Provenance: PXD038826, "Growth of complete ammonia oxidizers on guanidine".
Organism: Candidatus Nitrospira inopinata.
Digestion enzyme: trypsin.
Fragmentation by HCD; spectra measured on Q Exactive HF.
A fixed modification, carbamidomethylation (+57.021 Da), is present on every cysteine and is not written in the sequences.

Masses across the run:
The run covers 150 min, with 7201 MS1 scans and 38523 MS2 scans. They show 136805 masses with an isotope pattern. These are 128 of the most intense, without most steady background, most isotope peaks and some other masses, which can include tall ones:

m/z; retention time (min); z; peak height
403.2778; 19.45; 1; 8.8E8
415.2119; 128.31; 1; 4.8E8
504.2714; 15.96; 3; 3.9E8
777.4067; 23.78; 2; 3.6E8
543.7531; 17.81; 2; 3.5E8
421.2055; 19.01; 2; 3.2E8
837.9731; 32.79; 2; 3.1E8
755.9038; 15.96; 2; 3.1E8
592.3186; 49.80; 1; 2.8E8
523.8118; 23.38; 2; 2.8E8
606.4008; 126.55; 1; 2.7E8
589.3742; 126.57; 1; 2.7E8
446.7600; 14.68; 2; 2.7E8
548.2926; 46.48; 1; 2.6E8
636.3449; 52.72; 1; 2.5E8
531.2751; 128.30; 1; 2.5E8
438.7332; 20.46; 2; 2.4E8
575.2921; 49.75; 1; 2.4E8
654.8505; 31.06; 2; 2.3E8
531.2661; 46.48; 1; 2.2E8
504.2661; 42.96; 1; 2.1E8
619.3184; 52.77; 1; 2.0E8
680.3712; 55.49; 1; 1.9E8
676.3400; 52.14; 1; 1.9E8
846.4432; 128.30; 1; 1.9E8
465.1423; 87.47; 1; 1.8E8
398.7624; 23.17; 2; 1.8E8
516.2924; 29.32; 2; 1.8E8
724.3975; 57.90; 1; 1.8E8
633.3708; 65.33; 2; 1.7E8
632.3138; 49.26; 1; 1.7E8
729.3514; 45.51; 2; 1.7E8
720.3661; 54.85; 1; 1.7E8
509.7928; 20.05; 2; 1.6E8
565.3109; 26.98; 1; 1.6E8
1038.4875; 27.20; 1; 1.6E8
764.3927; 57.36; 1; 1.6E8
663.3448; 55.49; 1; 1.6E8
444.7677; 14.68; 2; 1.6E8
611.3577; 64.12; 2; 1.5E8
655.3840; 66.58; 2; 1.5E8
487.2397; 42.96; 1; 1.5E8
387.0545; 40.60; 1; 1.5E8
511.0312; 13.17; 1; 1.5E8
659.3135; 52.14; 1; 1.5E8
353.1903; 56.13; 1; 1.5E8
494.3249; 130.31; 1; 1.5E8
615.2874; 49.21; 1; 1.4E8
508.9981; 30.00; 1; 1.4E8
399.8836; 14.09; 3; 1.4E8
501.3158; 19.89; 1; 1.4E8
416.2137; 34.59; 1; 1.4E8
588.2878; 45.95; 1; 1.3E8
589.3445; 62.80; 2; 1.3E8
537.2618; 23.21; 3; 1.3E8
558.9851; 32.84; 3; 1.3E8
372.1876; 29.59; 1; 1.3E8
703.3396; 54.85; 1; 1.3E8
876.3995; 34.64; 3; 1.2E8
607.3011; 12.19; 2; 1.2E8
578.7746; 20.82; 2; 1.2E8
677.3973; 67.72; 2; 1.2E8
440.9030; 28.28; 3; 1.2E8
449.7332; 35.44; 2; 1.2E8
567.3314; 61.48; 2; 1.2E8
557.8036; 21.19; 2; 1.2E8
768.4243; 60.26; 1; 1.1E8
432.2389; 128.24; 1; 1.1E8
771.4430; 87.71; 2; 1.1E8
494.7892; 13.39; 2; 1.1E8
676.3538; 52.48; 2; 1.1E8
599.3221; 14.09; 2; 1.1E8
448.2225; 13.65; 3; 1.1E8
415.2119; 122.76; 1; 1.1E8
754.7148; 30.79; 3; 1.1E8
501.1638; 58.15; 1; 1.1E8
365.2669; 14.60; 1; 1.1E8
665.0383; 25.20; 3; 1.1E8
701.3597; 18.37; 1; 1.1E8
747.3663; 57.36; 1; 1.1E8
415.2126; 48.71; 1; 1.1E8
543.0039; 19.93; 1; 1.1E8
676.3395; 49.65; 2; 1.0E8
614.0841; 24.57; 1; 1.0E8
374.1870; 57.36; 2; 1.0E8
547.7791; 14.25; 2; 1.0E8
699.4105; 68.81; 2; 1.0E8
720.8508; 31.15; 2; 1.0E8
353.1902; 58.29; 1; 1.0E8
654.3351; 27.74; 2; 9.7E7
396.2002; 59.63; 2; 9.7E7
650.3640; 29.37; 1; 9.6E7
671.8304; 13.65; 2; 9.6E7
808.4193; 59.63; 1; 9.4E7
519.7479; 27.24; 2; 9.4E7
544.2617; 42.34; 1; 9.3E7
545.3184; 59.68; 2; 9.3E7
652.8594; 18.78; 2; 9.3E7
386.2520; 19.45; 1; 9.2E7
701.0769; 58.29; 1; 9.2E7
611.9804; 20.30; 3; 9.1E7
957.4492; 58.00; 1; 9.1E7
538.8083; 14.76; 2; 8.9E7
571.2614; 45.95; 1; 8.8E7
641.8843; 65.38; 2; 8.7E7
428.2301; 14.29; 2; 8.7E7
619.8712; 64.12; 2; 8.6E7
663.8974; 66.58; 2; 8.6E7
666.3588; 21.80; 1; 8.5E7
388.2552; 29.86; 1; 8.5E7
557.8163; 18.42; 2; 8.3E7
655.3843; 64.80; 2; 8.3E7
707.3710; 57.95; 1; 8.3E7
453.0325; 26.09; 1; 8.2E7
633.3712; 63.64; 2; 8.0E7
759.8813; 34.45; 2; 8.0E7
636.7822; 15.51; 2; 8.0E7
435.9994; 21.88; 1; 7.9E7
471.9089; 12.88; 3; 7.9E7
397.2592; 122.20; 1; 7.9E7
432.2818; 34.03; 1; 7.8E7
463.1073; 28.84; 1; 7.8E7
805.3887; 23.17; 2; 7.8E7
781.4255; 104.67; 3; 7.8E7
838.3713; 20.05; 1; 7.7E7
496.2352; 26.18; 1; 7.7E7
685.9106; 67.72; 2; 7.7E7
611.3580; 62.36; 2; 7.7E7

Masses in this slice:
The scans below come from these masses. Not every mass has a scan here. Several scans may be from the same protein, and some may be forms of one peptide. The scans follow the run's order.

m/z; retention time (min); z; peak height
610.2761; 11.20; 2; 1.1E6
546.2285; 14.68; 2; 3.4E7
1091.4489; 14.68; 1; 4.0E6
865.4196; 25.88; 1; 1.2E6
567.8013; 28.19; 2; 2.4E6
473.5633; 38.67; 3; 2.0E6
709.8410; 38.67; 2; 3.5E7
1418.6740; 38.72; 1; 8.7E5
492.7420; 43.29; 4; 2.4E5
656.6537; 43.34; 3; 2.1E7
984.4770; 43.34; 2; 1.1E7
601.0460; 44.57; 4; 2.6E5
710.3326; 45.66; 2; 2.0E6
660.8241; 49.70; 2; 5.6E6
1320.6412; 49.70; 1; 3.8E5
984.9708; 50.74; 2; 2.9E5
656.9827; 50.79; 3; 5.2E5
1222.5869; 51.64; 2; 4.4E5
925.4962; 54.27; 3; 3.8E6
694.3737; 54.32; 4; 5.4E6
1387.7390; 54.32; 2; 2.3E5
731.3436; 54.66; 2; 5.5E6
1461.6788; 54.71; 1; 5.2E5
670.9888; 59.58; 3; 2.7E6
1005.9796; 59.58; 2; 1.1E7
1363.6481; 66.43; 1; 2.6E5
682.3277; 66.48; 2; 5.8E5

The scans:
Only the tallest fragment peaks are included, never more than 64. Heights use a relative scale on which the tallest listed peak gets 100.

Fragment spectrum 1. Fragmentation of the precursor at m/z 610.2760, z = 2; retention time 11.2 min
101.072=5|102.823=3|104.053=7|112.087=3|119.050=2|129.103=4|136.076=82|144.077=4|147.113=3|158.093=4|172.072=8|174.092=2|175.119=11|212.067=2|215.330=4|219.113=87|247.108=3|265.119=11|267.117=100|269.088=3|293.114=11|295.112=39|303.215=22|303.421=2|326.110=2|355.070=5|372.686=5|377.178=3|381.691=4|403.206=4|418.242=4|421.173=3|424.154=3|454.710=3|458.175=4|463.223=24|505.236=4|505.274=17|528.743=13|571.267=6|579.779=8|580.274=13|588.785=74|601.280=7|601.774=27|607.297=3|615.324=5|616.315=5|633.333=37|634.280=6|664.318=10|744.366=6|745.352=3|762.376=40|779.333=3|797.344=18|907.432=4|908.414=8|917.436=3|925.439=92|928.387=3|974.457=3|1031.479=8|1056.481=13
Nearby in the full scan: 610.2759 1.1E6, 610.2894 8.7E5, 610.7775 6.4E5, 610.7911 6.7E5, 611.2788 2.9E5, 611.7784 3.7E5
Peak annotations: 147.11 y1 +K | 303.22 y2 +R | 418.24 y3 +D | 505.27 y4 +S | 633.33 y5 +Q | 762.38 y6 +E | 381.69 y6^2 | 925.44 y7 +Y | 463.22 y7^2 | 1056.48 y8 +M | 528.74 y8^2 | 295.11 b2 +YM | 458.18 b3 +Y | 129.10 y1-H2O | 615.32 y5-H2O | 744.37 y6-H2O | 745.35 y6-NH3 | 372.69 y6-H2O^2 | 907.43 y7-H2O | 908.41 y7-NH3 | 454.71 y7-NH3^2 | 267.12 a2 | 265.12 internal-YE-CO | 293.11 internal-YE | 421.17 internal-YEQ | 424.15 internal-MYE | 101.07 immonium Q | 104.05 immonium M | 112.09 immonium R-NH3 | 136.08 immonium Y
Best candidate: YMYEQSDRK [0.99]
Protein: Putative Iron(III) dicitrate transport protein FecA (NITINOP_1884, A0A0S4KUJ1, Candidatus Nitrospira)

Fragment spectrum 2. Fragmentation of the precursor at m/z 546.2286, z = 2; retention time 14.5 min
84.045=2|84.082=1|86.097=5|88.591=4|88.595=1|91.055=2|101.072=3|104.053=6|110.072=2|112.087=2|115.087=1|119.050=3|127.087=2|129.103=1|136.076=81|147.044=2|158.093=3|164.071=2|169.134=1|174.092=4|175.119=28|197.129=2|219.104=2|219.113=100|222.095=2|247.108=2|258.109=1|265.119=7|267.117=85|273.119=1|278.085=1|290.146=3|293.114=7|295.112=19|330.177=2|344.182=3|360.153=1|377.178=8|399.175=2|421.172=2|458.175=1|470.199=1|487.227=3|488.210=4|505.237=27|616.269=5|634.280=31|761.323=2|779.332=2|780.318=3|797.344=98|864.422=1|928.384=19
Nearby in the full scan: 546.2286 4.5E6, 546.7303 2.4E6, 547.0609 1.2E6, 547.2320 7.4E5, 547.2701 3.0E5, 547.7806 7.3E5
Compared with scan 1, the neutral mass is about 128.09 Da lighter. The peaks in common include scan 1's b2 and b3. Moved by the same mass: that scan's y2 to 175.12 (y1 here), y3 to 290.15 (y2 here), y4 to 377.18 (y3 here), y5 to 505.24 (y4 here), y6 to 634.28 (y5 here).
Peak annotations: 175.12 y1 +R | 290.15 y2 +D | 377.18 y3 +S | 505.24 y4 +Q | 634.28 y5 +E | 797.34 y6 +Y | 399.18 y6^2 | 928.38 y7 +M | 295.11 b2 +YM | 458.18 b3 +Y | 158.09 y1-NH3 | 273.12 y2-NH3 | 360.15 y3-NH3 | 487.23 y4-H2O | 488.21 y4-NH3 | 616.27 y5-H2O | 779.33 y6-H2O | 780.32 y6-NH3 | 267.12 a2 | 258.11 internal-EQ | 265.12 internal-YE-CO | 293.11 internal-YE | 421.17 internal-YEQ | 84.05 immonium E-H2O | 101.07 immonium Q | 104.05 immonium M | 112.09 immonium R-NH3 | 136.08 immonium Y
Best candidate: YMYEQSDR [0.99]
Protein: Putative Iron(III) dicitrate transport protein FecA (NITINOP_1884, A0A0S4KUJ1, Candidatus Nitrospira)

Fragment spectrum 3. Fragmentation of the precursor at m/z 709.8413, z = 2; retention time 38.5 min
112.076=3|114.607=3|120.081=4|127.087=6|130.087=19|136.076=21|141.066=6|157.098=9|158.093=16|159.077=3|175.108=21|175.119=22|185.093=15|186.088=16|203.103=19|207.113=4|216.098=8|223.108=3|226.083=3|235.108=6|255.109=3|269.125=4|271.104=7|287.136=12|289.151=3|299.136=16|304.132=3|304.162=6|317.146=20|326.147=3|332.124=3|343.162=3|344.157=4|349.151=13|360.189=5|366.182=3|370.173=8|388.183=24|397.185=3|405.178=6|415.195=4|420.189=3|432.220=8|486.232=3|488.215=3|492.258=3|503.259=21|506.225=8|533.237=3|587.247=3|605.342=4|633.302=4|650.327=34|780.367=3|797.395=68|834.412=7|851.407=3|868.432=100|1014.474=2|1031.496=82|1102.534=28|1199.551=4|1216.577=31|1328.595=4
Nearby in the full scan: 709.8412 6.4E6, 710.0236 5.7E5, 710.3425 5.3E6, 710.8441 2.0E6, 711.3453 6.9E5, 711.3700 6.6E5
Peak annotations: 175.12 y1 +R | 304.16 y2 +E | 432.22 y3 +Q | 503.26 y4 +A | 650.33 y5 +F | 797.40 y6 +F | 868.43 y7 +A | 1031.50 y8 +Y | 1102.53 y9 +A | 1216.58 y10 +N | 203.10 b2 +TT | 317.15 b3 +N | 388.18 b4 +A | 158.09 y1-NH3 | 287.14 y2-NH3 | 415.20 y3-NH3 | 486.23 y4-NH3 | 633.30 y5-NH3 | 780.37 y6-NH3 | 851.41 y7-NH3 | 1014.47 y8-NH3 | 1199.55 y10-NH3 | 185.09 b2-H2O | 299.14 b3-H2O | 370.17 b4-H2O | 533.24 b5-H2O | 175.11 a2 | 289.15 a3 | 360.19 a4 | 186.09 internal-NA | 207.11 internal-AY-CO | 216.10 internal-TN | 235.11 internal-AY | 349.15 internal-NAY | 366.18 internal-AFF | 420.19 internal-NAYA | 120.08 immonium F | 136.08 immonium Y
Best candidate: TTNAYAFFAQER [0.99]
Protein: Putative Iron(III) dicitrate transport protein FecA (NITINOP_1884, A0A0S4KUJ1, Candidatus Nitrospira)

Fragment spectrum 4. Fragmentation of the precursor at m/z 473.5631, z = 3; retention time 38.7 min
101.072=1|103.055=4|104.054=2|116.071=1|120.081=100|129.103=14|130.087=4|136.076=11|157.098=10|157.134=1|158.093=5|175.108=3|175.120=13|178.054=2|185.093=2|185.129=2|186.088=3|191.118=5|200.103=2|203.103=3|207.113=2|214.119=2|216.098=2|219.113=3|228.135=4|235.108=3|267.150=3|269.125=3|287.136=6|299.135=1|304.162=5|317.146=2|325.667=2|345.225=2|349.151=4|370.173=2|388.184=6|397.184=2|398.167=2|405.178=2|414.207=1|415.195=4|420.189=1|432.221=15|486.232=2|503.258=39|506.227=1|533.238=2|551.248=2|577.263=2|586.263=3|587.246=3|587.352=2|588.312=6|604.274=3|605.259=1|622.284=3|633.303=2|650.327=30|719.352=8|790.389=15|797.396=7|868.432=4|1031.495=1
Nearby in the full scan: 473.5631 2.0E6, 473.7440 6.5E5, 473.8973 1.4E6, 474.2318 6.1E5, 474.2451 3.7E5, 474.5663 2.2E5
Same neutral mass as scan 3, in a different charge state and at about the same time. Shared peaks include that scan's y1, y2, y3, y4, y5, y6, y7 and y8.
Peak annotations: 175.12 y1 +R | 304.16 y2 +E | 432.22 y3 +Q | 503.26 y4 +A | 650.33 y5 +F | 325.67 y5^2 | 797.40 y6 +F | 868.43 y7 +A | 1031.50 y8 +Y | 203.10 b2 +TT | 317.15 b3 +N | 388.18 b4 +A | 551.25 b5 +Y | 622.28 b6 +A | 158.09 y1-NH3 | 287.14 y2-NH3 | 414.21 y3-H2O | 415.20 y3-NH3 | 486.23 y4-NH3 | 633.30 y5-NH3 | 185.09 b2-H2O | 299.14 b3-H2O | 370.17 b4-H2O | 533.24 b5-H2O | 604.27 b6-H2O | 605.26 b6-NH3 | 175.11 a2 | 186.09 internal-NA | 191.12 internal-AF-CO | 200.10 internal-AQ | 207.11 internal-AY-CO | 216.10 internal-TN | 219.11 internal-AF | 235.11 internal-AY | 349.15 internal-NAY | 420.19 internal-NAYA | 101.07 immonium Q | 120.08 immonium F | 136.08 immonium Y
Best candidate: TTNAYAFFAQER [0.99]
Protein: Putative Iron(III) dicitrate transport protein FecA (NITINOP_1884, A0A0S4KUJ1, Candidatus Nitrospira)

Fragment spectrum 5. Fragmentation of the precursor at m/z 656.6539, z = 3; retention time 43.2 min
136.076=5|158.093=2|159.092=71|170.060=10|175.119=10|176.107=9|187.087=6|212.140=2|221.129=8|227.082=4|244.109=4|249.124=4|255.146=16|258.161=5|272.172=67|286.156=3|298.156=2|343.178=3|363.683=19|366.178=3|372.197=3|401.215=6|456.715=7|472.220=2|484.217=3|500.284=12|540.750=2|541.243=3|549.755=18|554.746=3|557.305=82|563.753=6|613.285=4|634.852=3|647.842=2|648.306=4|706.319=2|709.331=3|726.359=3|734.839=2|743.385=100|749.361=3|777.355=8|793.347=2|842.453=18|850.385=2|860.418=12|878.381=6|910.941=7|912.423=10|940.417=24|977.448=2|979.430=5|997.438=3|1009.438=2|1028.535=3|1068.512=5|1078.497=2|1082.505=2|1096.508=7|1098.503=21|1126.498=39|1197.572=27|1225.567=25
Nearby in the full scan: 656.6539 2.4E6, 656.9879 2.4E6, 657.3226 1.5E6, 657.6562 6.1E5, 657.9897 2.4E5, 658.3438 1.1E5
Peak annotations: 175.12 y1 +R | 272.17 y2 +P | 401.22 y3 +E | 500.28 y4 +V | 557.31 y5 +G | 743.39 y6 +W | 372.20 y6^2 | 842.45 y7 +V | 1028.54 y8 +W | 860.42 y13^2 | 910.94 y14^2 +T | 249.12 b2 +FT | 648.31 b5 +NER | 777.36 b6 +E | 940.42 b7 +Y | 1126.50 b8 +W | 563.75 b8^2 | 1225.57 b9 +V | 613.29 b9^2 | 734.84 b11^2 +WG | 158.09 y1-NH3 | 255.15 y2-NH3 | 726.36 y6-NH3 | 363.68 y6-NH3^2 | 554.75 b8-H2O^2 | 221.13 a2 | 749.36 a6 | 912.42 a7 | 1098.50 a8 | 1197.57 a9 | 244.11 internal-WG | 258.16 internal-WV-CO | 286.16 internal-WV | 343.18 internal-VWG | 472.22 internal-WGVE | 136.08 immonium Y | 159.09 immonium W
Best candidate: FTNEREYWVWGVEPR [0.99]
Protein: Putative Iron(III) dicitrate transport protein FecA (NITINOP_1884, A0A0S4KUJ1, Candidatus Nitrospira)

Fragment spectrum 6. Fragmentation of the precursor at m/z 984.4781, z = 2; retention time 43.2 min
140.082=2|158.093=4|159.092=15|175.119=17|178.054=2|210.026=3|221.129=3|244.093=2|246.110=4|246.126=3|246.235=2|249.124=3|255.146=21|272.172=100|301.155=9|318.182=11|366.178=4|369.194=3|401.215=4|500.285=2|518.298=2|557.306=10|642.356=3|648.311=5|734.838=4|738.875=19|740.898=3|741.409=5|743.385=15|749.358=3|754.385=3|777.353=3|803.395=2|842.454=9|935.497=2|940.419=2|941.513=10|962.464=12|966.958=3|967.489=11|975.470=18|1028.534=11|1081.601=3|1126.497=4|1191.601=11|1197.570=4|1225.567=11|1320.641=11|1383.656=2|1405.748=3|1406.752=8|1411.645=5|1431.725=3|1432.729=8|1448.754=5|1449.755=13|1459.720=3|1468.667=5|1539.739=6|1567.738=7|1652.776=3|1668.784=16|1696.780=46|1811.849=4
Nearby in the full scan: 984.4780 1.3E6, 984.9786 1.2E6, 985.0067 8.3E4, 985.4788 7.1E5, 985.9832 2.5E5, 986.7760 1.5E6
Same neutral mass as scan 5, at another charge and at about the same time. Shared peaks include that scan's y1, y2, y3, y4, y5, y6, y7 and y8.
Peak annotations: 175.12 y1 +R | 272.17 y2 +P | 401.22 y3 +E | 500.29 y4 +V | 557.31 y5 +G | 743.39 y6 +W | 842.45 y7 +V | 1028.53 y8 +W | 1191.60 y9 +Y | 1320.64 y10 +E | 738.88 y11^2 +R | 803.40 y12^2 +E | 249.12 b2 +FT | 648.31 b5 +NER | 777.35 b6 +E | 940.42 b7 +Y | 1126.50 b8 +W | 1225.57 b9 +V | 1411.65 b10 +W | 1468.67 b11 +G | 734.84 b11^2 | 1567.74 b12 +V | 1696.78 b13 +E | 158.09 y1-NH3 | 255.15 y2-NH3 | 1459.72 y11-NH3 | 221.13 a2 | 749.36 a6 | 1197.57 a9 | 1383.66 a10 | 1539.74 a12 | 1668.78 a13 | 975.47 precursor-H2O^2 | 244.09 internal-NE | 159.09 immonium W
Best candidate: FTNEREYWVWGVEPR [0.99]
Protein: Putative Iron(III) dicitrate transport protein FecA (NITINOP_1884, A0A0S4KUJ1, Candidatus Nitrospira)

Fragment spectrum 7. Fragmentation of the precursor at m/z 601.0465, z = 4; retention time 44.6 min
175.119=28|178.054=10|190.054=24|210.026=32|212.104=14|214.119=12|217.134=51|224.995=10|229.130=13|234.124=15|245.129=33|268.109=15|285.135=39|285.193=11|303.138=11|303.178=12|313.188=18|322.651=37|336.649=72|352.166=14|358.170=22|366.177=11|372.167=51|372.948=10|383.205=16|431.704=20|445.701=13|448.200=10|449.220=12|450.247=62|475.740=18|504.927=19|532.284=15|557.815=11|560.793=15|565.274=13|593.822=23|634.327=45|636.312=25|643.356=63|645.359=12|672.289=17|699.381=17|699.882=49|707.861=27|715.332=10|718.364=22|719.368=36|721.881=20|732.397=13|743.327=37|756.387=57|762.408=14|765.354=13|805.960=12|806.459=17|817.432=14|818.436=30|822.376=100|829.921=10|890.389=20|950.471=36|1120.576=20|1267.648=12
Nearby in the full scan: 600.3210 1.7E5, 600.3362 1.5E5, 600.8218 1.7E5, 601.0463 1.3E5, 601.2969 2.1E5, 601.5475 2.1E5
Peak annotations: 175.12 y1 +R | 303.18 y3 +GA | 450.25 y4 +F | 565.27 y5 +D | 636.31 y6 +A | 765.35 y7 +E | 822.38 y8 +G | 950.47 y9 +K | 475.74 y9^2 | 532.28 y10^2 +L | 1120.58 y11 +G | 560.79 y11^2 | 1267.65 y12 +F | 634.33 y12^2 | 707.86 y13^2 +F | 756.39 y14^2 +P | 829.92 y15^2 +F | 285.14 b2 +FH | 448.20 b3 +Y | 672.29 b5 +SH | 336.65 b5^2 | 743.33 b6 +A | 372.17 b6^2 | 890.39 b7 +F | 445.70 b7^2 | 229.13 y2-NH3 | 715.33 a6 | 217.13 internal-FP-CO | 245.13 internal-FP | 352.17 internal-FFG | 449.22 internal-PFFG
Best candidate: FHYSHAFPFFGLKGEADFGAR [0.99]
Protein: Putative Iron(III) dicitrate transport protein FecA (NITINOP_1884, A0A0S4KUJ1, Candidatus Nitrospira)

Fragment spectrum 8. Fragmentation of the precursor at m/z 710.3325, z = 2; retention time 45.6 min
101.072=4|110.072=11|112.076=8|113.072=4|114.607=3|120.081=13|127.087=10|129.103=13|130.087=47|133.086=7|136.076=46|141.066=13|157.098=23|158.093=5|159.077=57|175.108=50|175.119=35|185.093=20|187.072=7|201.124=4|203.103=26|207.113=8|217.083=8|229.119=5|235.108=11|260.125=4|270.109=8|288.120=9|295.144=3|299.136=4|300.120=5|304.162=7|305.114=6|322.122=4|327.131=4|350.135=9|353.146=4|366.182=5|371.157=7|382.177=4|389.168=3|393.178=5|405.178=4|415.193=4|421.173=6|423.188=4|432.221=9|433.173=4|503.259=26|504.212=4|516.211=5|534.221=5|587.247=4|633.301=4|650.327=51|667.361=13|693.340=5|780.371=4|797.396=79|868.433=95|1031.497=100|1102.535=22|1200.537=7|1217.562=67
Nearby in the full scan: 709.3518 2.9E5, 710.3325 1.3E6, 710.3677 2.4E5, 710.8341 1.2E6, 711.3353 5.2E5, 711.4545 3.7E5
Relative to scan 3, the neutral mass is about 0.98 Da heavier. Shared peaks include scan 3's y2, y3, y4, y5, y6, y7, y8 and y9. Moved by the same mass: scan 3's b4 to 389.17, y10 to 1217.56.
Peak annotations: 175.12 y1 +R | 304.16 y2 +E | 432.22 y3 +Q | 503.26 y4 +A | 650.33 y5 +F | 797.40 y6 +F | 868.43 y7 +A | 1031.50 y8 +Y | 1102.54 y9 +A | 1217.56 y10 +N[+0.9840] | 203.10 b2 +TT | 389.17 b4 +N[+0.9840]A | 158.09 y1-NH3 | 415.19 y3-NH3 | 633.30 y5-NH3 | 780.37 y6-NH3 | 1200.54 y10-NH3 | 185.09 b2-H2O | 300.12 b3-H2O | 371.16 b4-H2O | 534.22 b5-H2O | 175.11 a2 | 159.08 internal-N[+0.9840]A-CO | 187.07 internal-N[+0.9840]A | 207.11 internal-AY-CO | 217.08 internal-TN[+0.9840] | 235.11 internal-AY | 270.11 internal-TN[+0.9840]A-H2O | 288.12 internal-TN[+0.9840]A | 295.14 internal-FF | 350.14 internal-N[+0.9840]AY | 366.18 internal-AFF | 382.18 internal-YAF | 421.17 internal-N[+0.9840]AYA | 101.07 immonium Q | 120.08 immonium F | 136.08 immonium Y
Best candidate: TTN[+0.9840]AYAFFAQER [0.99]
Protein: Putative Iron(III) dicitrate transport protein FecA (NITINOP_1884, A0A0S4KUJ1, Candidatus Nitrospira)

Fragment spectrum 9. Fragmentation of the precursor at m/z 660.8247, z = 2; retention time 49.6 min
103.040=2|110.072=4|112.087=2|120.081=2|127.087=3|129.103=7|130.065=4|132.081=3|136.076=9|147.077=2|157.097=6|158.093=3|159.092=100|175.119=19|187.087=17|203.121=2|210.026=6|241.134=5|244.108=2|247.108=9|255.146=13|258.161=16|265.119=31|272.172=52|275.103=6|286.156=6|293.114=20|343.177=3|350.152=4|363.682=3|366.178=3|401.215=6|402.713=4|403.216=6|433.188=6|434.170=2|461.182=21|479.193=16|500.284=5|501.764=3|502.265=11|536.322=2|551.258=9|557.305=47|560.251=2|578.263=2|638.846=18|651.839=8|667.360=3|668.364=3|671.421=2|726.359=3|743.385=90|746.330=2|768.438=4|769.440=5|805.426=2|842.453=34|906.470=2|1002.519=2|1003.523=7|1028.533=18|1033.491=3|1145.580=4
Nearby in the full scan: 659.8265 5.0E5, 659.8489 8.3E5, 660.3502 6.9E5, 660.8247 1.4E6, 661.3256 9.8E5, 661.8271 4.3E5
Against scan 5, this peptide measures about 647.31 Da lighter. The peaks in common include that scan's y1, y2, y3, y4, y5, y6, y7 and y8. Moved by the same mass: scan 5's b7 to 293.11 (b2 here), b8 to 479.19 (b3 here), b9 to 578.26 (b4 here).
Peak annotations: 175.12 y1 +R | 272.17 y2 +P | 401.22 y3 +E | 500.28 y4 +V | 557.31 y5 +G | 743.39 y6 +W | 842.45 y7 +V | 1028.53 y8 +W | 293.11 b2 +EY | 479.19 b3 +W | 578.26 b4 +V | 158.09 y1-NH3 | 255.15 y2-NH3 | 726.36 y6-NH3 | 363.68 y6-NH3^2 | 275.10 b2-H2O | 461.18 b3-H2O | 560.25 b4-H2O | 746.33 b5-H2O | 265.12 a2 | 129.10 internal-GV-CO | 157.10 internal-GV | 244.11 internal-WG | 258.16 internal-WV-CO | 286.16 internal-WV | 343.18 internal-VWG | 350.15 internal-YW | 112.09 immonium R-NH3 | 136.08 immonium Y | 159.09 immonium W
Best candidate: EYWVWGVEPR [0.99]
Protein: Putative Iron(III) dicitrate transport protein FecA (NITINOP_1884, A0A0S4KUJ1, Candidatus Nitrospira)

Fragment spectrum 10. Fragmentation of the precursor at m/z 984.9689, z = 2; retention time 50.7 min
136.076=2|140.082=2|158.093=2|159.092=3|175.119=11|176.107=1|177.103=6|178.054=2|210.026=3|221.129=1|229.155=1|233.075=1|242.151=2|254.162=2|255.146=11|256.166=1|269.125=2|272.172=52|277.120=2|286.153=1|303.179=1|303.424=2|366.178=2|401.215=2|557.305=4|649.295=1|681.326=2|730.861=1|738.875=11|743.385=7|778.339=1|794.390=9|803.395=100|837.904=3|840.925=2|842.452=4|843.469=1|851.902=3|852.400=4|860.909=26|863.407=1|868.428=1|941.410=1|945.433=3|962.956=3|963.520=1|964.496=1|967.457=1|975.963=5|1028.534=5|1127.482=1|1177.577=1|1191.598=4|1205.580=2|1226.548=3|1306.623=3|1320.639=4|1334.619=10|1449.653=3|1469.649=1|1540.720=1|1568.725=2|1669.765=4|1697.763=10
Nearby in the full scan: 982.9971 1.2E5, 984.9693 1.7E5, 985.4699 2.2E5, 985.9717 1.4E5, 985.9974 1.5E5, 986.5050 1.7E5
Compared with scan 6, this peptide measures about 0.98 Da heavier. The peaks in common include that scan's y5, y6, y7, y8, y9, y10, y11^2 and y12^2. Shifted by that mass: that scan's b5 to 649.30, b6 to 778.34, b7 to 941.41, b8 to 1127.48, b9 to 1226.55.
Peak annotations: 175.12 y1 +R | 272.17 y2 +P | 401.22 y3 +E | 557.31 y5 +GV | 743.39 y6 +W | 842.45 y7 +V | 1028.53 y8 +W | 1191.60 y9 +Y | 1320.64 y10 +E | 738.88 y11^2 +R | 803.40 y12^2 +E | 860.91 y13^2 +N[+0.9840] | 649.30 b5 | 778.34 b6 +E | 941.41 b7 +Y | 1127.48 b8 +W | 1226.55 b9 +V | 1469.65 b11 +WG | 1568.73 b12 +V | 1697.76 b13 +E | 158.09 y1-NH3 | 254.16 y2-H2O | 255.15 y2-NH3 | 794.39 y12-H2O^2 | 851.90 y13-H2O^2 | 852.40 y13-NH3^2 | 221.13 a2 | 1540.72 a12 | 1669.77 a13 | 975.96 precursor-H2O^2 | 286.15 internal-ER | 136.08 immonium Y | 159.09 immonium W
Best candidate: FTN[+0.9840]EREYWVWGVEPR [0.99]
Protein: Putative Iron(III) dicitrate transport protein FecA (NITINOP_1884, A0A0S4KUJ1, Candidatus Nitrospira)

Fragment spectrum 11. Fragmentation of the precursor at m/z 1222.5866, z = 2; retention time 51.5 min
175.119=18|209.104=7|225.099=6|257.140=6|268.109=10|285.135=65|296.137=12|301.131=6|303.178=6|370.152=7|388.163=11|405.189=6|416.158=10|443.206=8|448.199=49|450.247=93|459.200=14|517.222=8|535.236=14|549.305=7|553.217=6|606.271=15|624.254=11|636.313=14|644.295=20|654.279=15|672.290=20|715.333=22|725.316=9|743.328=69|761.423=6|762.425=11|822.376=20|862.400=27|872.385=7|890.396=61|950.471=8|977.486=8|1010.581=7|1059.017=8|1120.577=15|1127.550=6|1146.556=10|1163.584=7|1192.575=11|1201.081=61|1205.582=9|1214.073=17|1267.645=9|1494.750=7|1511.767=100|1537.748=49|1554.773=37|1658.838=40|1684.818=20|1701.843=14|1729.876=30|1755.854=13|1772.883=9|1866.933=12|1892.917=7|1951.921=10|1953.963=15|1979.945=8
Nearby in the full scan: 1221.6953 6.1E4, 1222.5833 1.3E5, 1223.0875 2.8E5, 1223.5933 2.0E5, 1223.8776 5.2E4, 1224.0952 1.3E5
Peak annotations: no ion series assigned
Best candidate: no peptide assigned

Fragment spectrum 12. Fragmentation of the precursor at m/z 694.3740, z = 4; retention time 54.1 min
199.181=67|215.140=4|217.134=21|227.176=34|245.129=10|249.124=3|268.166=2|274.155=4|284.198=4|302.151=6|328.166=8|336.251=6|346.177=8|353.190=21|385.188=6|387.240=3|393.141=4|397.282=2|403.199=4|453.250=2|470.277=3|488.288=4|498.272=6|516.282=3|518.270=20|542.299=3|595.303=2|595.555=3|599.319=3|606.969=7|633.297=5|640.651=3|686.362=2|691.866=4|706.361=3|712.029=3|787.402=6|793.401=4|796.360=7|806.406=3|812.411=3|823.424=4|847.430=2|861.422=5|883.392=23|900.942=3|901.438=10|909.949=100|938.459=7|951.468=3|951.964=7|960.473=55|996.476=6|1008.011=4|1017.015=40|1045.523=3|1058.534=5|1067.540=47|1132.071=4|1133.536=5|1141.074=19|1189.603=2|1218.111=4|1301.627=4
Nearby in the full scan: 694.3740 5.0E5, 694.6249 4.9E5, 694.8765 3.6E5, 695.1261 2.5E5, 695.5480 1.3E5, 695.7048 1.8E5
Peak annotations: 518.27 y4 | 633.30 y5 +D | 796.36 y6 +Y | 883.39 y7 +S | 996.48 y8 +I | 1133.54 y9 +H | 861.42 y14^2 | 909.95 y15^2 +P | 606.97 y15^3 | 960.47 y16^2 +T | 640.65 y16^3 | 1017.02 y17^2 +L | 1067.54 y18^2 +T | 712.03 y18^3 | 1141.07 y19^2 +F | 1189.60 y20^2 +P | 793.40 y20^3 | 1218.11 y21^2 +G | 812.41 y21^3 | 227.18 b2 +LI | 397.28 b4 +LG | 900.94 y15-H2O^2 | 901.44 y15-NH3^2 | 951.47 y16-H2O^2 | 951.96 y16-NH3^2 | 1008.01 y17-H2O^2 | 1058.53 y18-H2O^2 | 1132.07 y19-H2O^2 | 199.18 a2 | 215.14 internal-TL | 217.13 internal-PF-CO | 245.13 internal-PF | 249.12 internal-FT | 268.17 internal-LGP | 284.20 internal-ILG | 302.15 internal-GPF | 328.17 internal-PFT-H2O | 346.18 internal-PFT | 403.20 internal-GPFT | 686.36 internal-PGFRVE
Best candidate: LILGPFTLTPGFRVEHISYDQTNR [0.99]
Protein: Putative Iron(III) dicitrate transport protein FecA (NITINOP_1884, A0A0S4KUJ1, Candidatus Nitrospira)

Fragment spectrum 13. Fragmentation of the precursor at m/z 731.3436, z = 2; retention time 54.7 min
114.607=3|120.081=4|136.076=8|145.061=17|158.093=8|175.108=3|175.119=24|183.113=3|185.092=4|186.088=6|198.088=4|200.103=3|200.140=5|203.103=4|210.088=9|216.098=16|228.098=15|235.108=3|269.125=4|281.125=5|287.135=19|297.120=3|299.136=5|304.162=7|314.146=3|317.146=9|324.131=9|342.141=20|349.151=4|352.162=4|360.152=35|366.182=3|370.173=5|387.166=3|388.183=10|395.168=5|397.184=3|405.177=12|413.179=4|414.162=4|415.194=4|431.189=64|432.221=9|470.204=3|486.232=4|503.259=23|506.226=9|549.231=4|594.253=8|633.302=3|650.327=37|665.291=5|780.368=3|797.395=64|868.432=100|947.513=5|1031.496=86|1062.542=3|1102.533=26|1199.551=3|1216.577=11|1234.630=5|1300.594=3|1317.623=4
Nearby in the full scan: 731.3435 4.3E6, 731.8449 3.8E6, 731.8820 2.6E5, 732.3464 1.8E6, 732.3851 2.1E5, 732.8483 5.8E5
Against scan 3, the neutral mass is about 43.00 Da heavier. Recurring here: scan 3's y3, y4, y5, y6, y7, y8, y9 and y10. Shifted by that mass: scan 3's b3 to 360.15, b4 to 431.19.
Peak annotations: 175.12 y1 +R | 304.16 y2 +E | 432.22 y3 +Q | 503.26 y4 +A | 650.33 y5 +F | 797.40 y6 +F | 868.43 y7 +A | 1031.50 y8 +Y | 1102.53 y9 +A | 1216.58 y10 +N | 1317.62 y11 +T | 145.06 b1 +[+43.0058]-T | 360.15 b3 +TN | 431.19 b4 +A | 594.25 b5 +Y | 665.29 b6 +A | 158.09 y1-NH3 | 287.14 y2-NH3 | 415.19 y3-NH3 | 486.23 y4-NH3 | 633.30 y5-NH3 | 780.37 y6-NH3 | 1199.55 y10-NH3 | 1300.59 y11-NH3 | 228.10 b2-H2O | 342.14 b3-H2O | 413.18 b4-H2O | 414.16 b4-NH3 | 186.09 internal-NA | 198.09 internal-TN-H2O | 200.10 internal-AQ | 216.10 internal-TN | 235.11 internal-AY | 349.15 internal-NAY | 366.18 internal-AFF | 120.08 immonium F | 136.08 immonium Y
Best candidate: [+43.0058]-TTNAYAFFAQER [0.90]
Protein: Putative Iron(III) dicitrate transport protein FecA (NITINOP_1884, A0A0S4KUJ1, Candidatus Nitrospira)

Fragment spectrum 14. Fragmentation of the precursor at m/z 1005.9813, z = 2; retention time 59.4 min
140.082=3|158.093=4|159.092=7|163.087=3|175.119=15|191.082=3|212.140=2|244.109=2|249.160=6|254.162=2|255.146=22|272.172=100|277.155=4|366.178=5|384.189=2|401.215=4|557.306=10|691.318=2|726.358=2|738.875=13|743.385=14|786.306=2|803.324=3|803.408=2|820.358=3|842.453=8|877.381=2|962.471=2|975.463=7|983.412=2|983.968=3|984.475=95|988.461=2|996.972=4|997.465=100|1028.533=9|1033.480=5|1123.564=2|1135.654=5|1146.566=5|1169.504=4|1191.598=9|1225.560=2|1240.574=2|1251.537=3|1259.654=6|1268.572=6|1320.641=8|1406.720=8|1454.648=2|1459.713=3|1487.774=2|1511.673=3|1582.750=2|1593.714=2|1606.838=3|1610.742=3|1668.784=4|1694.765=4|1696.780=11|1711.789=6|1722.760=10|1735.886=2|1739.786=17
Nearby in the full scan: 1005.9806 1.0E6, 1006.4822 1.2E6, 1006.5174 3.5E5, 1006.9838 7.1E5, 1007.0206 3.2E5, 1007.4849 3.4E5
Compared with scan 6, this peptide measures about 43.01 Da heavier. Shared peaks include scan 6's y3, y5, y6, y7, y8, y9, y10 and y11^2. Moved by the same mass: that scan's b5 to 691.32, b6 to 820.36, b8 to 1169.50, b9 to 1268.57, b10 to 1454.65.
Peak annotations: 175.12 y1 +R | 272.17 y2 +P | 401.22 y3 +E | 557.31 y5 +GV | 743.39 y6 +W | 842.45 y7 +V | 1028.53 y8 +W | 1191.60 y9 +Y | 1320.64 y10 +E | 738.88 y11^2 +R | 191.08 b1 +[+43.0058]-F | 691.32 b5 | 820.36 b6 +E | 1169.50 b8 +YW | 1268.57 b9 +V | 1454.65 b10 +W | 1511.67 b11 +G | 1610.74 b12 +V | 1739.79 b13 +E | 158.09 y1-NH3 | 254.16 y2-H2O | 255.15 y2-NH3 | 384.19 y3-NH3 | 726.36 y6-NH3 | 1459.71 y11-NH3 | 1251.54 b9-NH3 | 1593.71 b12-NH3 | 1722.76 b13-NH3 | 163.09 a1 | 1240.57 a9 | 1582.75 a12 | 1711.79 a13 | 996.97 precursor-H2O^2 | 997.47 precursor-NH3^2 | 244.11 internal-WG | 159.09 immonium W
Best candidate: [+43.0058]-FTNEREYWVWGVEPR [0.85]
Protein: Putative Iron(III) dicitrate transport protein FecA (NITINOP_1884, A0A0S4KUJ1, Candidatus Nitrospira)

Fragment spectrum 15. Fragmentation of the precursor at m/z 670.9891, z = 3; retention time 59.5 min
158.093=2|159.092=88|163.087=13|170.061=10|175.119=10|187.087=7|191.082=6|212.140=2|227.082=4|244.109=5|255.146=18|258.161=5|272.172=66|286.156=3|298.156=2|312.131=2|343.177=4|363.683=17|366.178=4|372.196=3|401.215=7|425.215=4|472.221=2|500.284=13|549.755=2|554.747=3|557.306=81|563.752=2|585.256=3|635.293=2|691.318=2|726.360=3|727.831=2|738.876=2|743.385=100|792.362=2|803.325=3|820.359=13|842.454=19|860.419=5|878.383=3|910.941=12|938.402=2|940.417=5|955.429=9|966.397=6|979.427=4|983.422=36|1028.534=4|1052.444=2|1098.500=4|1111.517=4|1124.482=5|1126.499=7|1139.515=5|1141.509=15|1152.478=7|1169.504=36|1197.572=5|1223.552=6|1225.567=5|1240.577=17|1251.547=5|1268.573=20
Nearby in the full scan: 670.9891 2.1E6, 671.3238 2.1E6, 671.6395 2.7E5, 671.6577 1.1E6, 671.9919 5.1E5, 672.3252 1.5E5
The same neutral mass as scan 14, at another charge and at about the same time. The peaks in common include that scan's y1, y2, y3, y5, y6, y7, y8 and y11^2.
Peak annotations: 175.12 y1 +R | 272.17 y2 +P | 401.22 y3 +E | 500.28 y4 +V | 557.31 y5 +G | 743.39 y6 +W | 372.20 y6^2 | 842.45 y7 +V | 1028.53 y8 +W | 738.88 y11^2 +REY | 860.42 y13^2 +NE | 910.94 y14^2 +T | 191.08 b1 +[+43.0058]-F | 691.32 b5 | 820.36 b6 +E | 983.42 b7 +Y | 1169.50 b8 +W | 585.26 b8^2 | 1268.57 b9 +V | 727.83 b10^2 +W | 158.09 y1-NH3 | 255.15 y2-NH3 | 726.36 y6-NH3 | 363.68 y6-NH3^2 | 966.40 b7-NH3 | 1152.48 b8-NH3 | 1251.55 b9-NH3 | 163.09 a1 | 792.36 a6 | 955.43 a7 | 1141.51 a8 | 1240.58 a9 | 244.11 internal-WG | 258.16 internal-WV-CO | 286.16 internal-WV | 343.18 internal-VWG | 472.22 internal-WGVE | 635.29 internal-REYW | 159.09 immonium W
Best candidate: [+43.0058]-FTNEREYWVWGVEPR [0.90]
Protein: Putative Iron(III) dicitrate transport protein FecA (NITINOP_1884, A0A0S4KUJ1, Candidatus Nitrospira)

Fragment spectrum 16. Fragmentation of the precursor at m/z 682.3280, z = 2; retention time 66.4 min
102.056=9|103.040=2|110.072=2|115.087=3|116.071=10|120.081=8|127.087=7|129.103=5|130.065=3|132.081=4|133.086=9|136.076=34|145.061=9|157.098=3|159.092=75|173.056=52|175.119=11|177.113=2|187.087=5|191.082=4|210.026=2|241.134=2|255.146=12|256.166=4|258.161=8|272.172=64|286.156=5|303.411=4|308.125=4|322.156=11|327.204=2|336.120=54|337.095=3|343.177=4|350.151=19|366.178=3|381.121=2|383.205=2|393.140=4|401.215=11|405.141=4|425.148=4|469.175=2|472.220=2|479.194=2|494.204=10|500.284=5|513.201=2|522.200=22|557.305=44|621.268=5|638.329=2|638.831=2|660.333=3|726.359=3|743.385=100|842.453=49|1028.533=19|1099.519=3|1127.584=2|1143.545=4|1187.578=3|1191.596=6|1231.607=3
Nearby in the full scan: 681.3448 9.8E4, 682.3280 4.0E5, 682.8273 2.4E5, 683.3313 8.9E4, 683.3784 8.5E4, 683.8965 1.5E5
Against scan 9, this peptide measures about 43.01 Da heavier. The peaks in common include that scan's y1, y2, y3, y4, y5, y6, y7 and y8. Moved by the same mass: scan 9's b2 to 336.12, b3 to 522.20, b4 to 621.27.
Peak annotations: 175.12 y1 +R | 272.17 y2 +P | 401.22 y3 +E | 500.28 y4 +V | 557.31 y5 +G | 743.39 y6 +W | 842.45 y7 +V | 1028.53 y8 +W | 1191.60 y9 +Y | 173.06 b1 +[+43.0058]-E | 336.12 b2 +Y | 522.20 b3 +W | 621.27 b4 +V | 255.15 y2-NH3 | 383.21 y3-H2O | 726.36 y6-NH3 | 145.06 a1 | 308.13 a2 | 494.20 a3 | 129.10 internal-GV-CO | 157.10 internal-GV | 258.16 internal-WV-CO | 286.16 internal-WV | 322.16 internal-YW-CO | 343.18 internal-VWG | 350.15 internal-YW | 472.22 internal-WGVE | 102.06 immonium E | 136.08 immonium Y | 159.09 immonium W
Best candidate: [+43.0058]-EYWVWGVEPR [0.90]
Protein: Putative Iron(III) dicitrate transport protein FecA (NITINOP_1884, A0A0S4KUJ1, Candidatus Nitrospira)

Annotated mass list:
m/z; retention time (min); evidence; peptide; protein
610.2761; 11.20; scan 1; YMYEQSDRK; Putative Iron(III) dicitrate transport protein FecA (A0A0S4KUJ1)
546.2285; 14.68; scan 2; YMYEQSDR; Putative Iron(III) dicitrate transport protein FecA (A0A0S4KUJ1)
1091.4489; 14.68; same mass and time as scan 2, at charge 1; YMYEQSDR; Putative Iron(III) dicitrate transport protein FecA (A0A0S4KUJ1)
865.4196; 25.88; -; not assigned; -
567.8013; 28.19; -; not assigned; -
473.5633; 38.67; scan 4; TTNAYAFFAQER; Putative Iron(III) dicitrate transport protein FecA (A0A0S4KUJ1)
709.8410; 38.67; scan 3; TTNAYAFFAQER; Putative Iron(III) dicitrate transport protein FecA (A0A0S4KUJ1)
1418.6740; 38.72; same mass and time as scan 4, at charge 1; TTNAYAFFAQER; Putative Iron(III) dicitrate transport protein FecA (A0A0S4KUJ1)
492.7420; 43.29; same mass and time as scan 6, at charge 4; FTNEREYWVWGVEPR; Putative Iron(III) dicitrate transport protein FecA (A0A0S4KUJ1)
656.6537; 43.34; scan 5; FTNEREYWVWGVEPR; Putative Iron(III) dicitrate transport protein FecA (A0A0S4KUJ1)
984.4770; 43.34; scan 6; FTNEREYWVWGVEPR; Putative Iron(III) dicitrate transport protein FecA (A0A0S4KUJ1)
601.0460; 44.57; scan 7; FHYSHAFPFFGLKGEADFGAR; Putative Iron(III) dicitrate transport protein FecA (A0A0S4KUJ1)
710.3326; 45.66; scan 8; TTN[+0.9840]AYAFFAQER; Putative Iron(III) dicitrate transport protein FecA (A0A0S4KUJ1)
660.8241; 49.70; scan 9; EYWVWGVEPR; Putative Iron(III) dicitrate transport protein FecA (A0A0S4KUJ1)
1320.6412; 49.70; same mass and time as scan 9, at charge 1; EYWVWGVEPR; Putative Iron(III) dicitrate transport protein FecA (A0A0S4KUJ1)
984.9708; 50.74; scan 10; FTN[+0.9840]EREYWVWGVEPR; Putative Iron(III) dicitrate transport protein FecA (A0A0S4KUJ1)
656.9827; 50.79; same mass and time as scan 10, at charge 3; FTN[+0.9840]EREYWVWGVEPR; Putative Iron(III) dicitrate transport protein FecA (A0A0S4KUJ1)
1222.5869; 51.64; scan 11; not assigned; -
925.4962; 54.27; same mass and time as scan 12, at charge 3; LILGPFTLTPGFRVEHISYDQTNR; Putative Iron(III) dicitrate transport protein FecA (A0A0S4KUJ1)
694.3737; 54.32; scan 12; LILGPFTLTPGFRVEHISYDQTNR; Putative Iron(III) dicitrate transport protein FecA (A0A0S4KUJ1)
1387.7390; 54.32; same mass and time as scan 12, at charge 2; LILGPFTLTPGFRVEHISYDQTNR; Putative Iron(III) dicitrate transport protein FecA (A0A0S4KUJ1)
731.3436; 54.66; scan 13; [+43.0058]-TTNAYAFFAQER; Putative Iron(III) dicitrate transport protein FecA (A0A0S4KUJ1)
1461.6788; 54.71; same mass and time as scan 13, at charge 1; [+43.0058]-TTNAYAFFAQER; Putative Iron(III) dicitrate transport protein FecA (A0A0S4KUJ1)
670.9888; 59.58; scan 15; [+43.0058]-FTNEREYWVWGVEPR; Putative Iron(III) dicitrate transport protein FecA (A0A0S4KUJ1)
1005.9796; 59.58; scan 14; [+43.0058]-FTNEREYWVWGVEPR; Putative Iron(III) dicitrate transport protein FecA (A0A0S4KUJ1)
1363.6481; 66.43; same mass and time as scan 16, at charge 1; [+43.0058]-EYWVWGVEPR; Putative Iron(III) dicitrate transport protein FecA (A0A0S4KUJ1)
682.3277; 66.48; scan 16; [+43.0058]-EYWVWGVEPR; Putative Iron(III) dicitrate transport protein FecA (A0A0S4KUJ1)

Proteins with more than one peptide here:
- Scans 1, 2, 3, 4, 5, 6, 7, 8, 9, 10, 12, 13, 14, 15 and 16: 7 peptides of Putative Iron(III) dicitrate transport protein FecA (NITINOP_1884, A0A0S4KUJ1, Candidatus Nitrospira). These scans cover residues 386-430 and 461-496 of its 790 residues.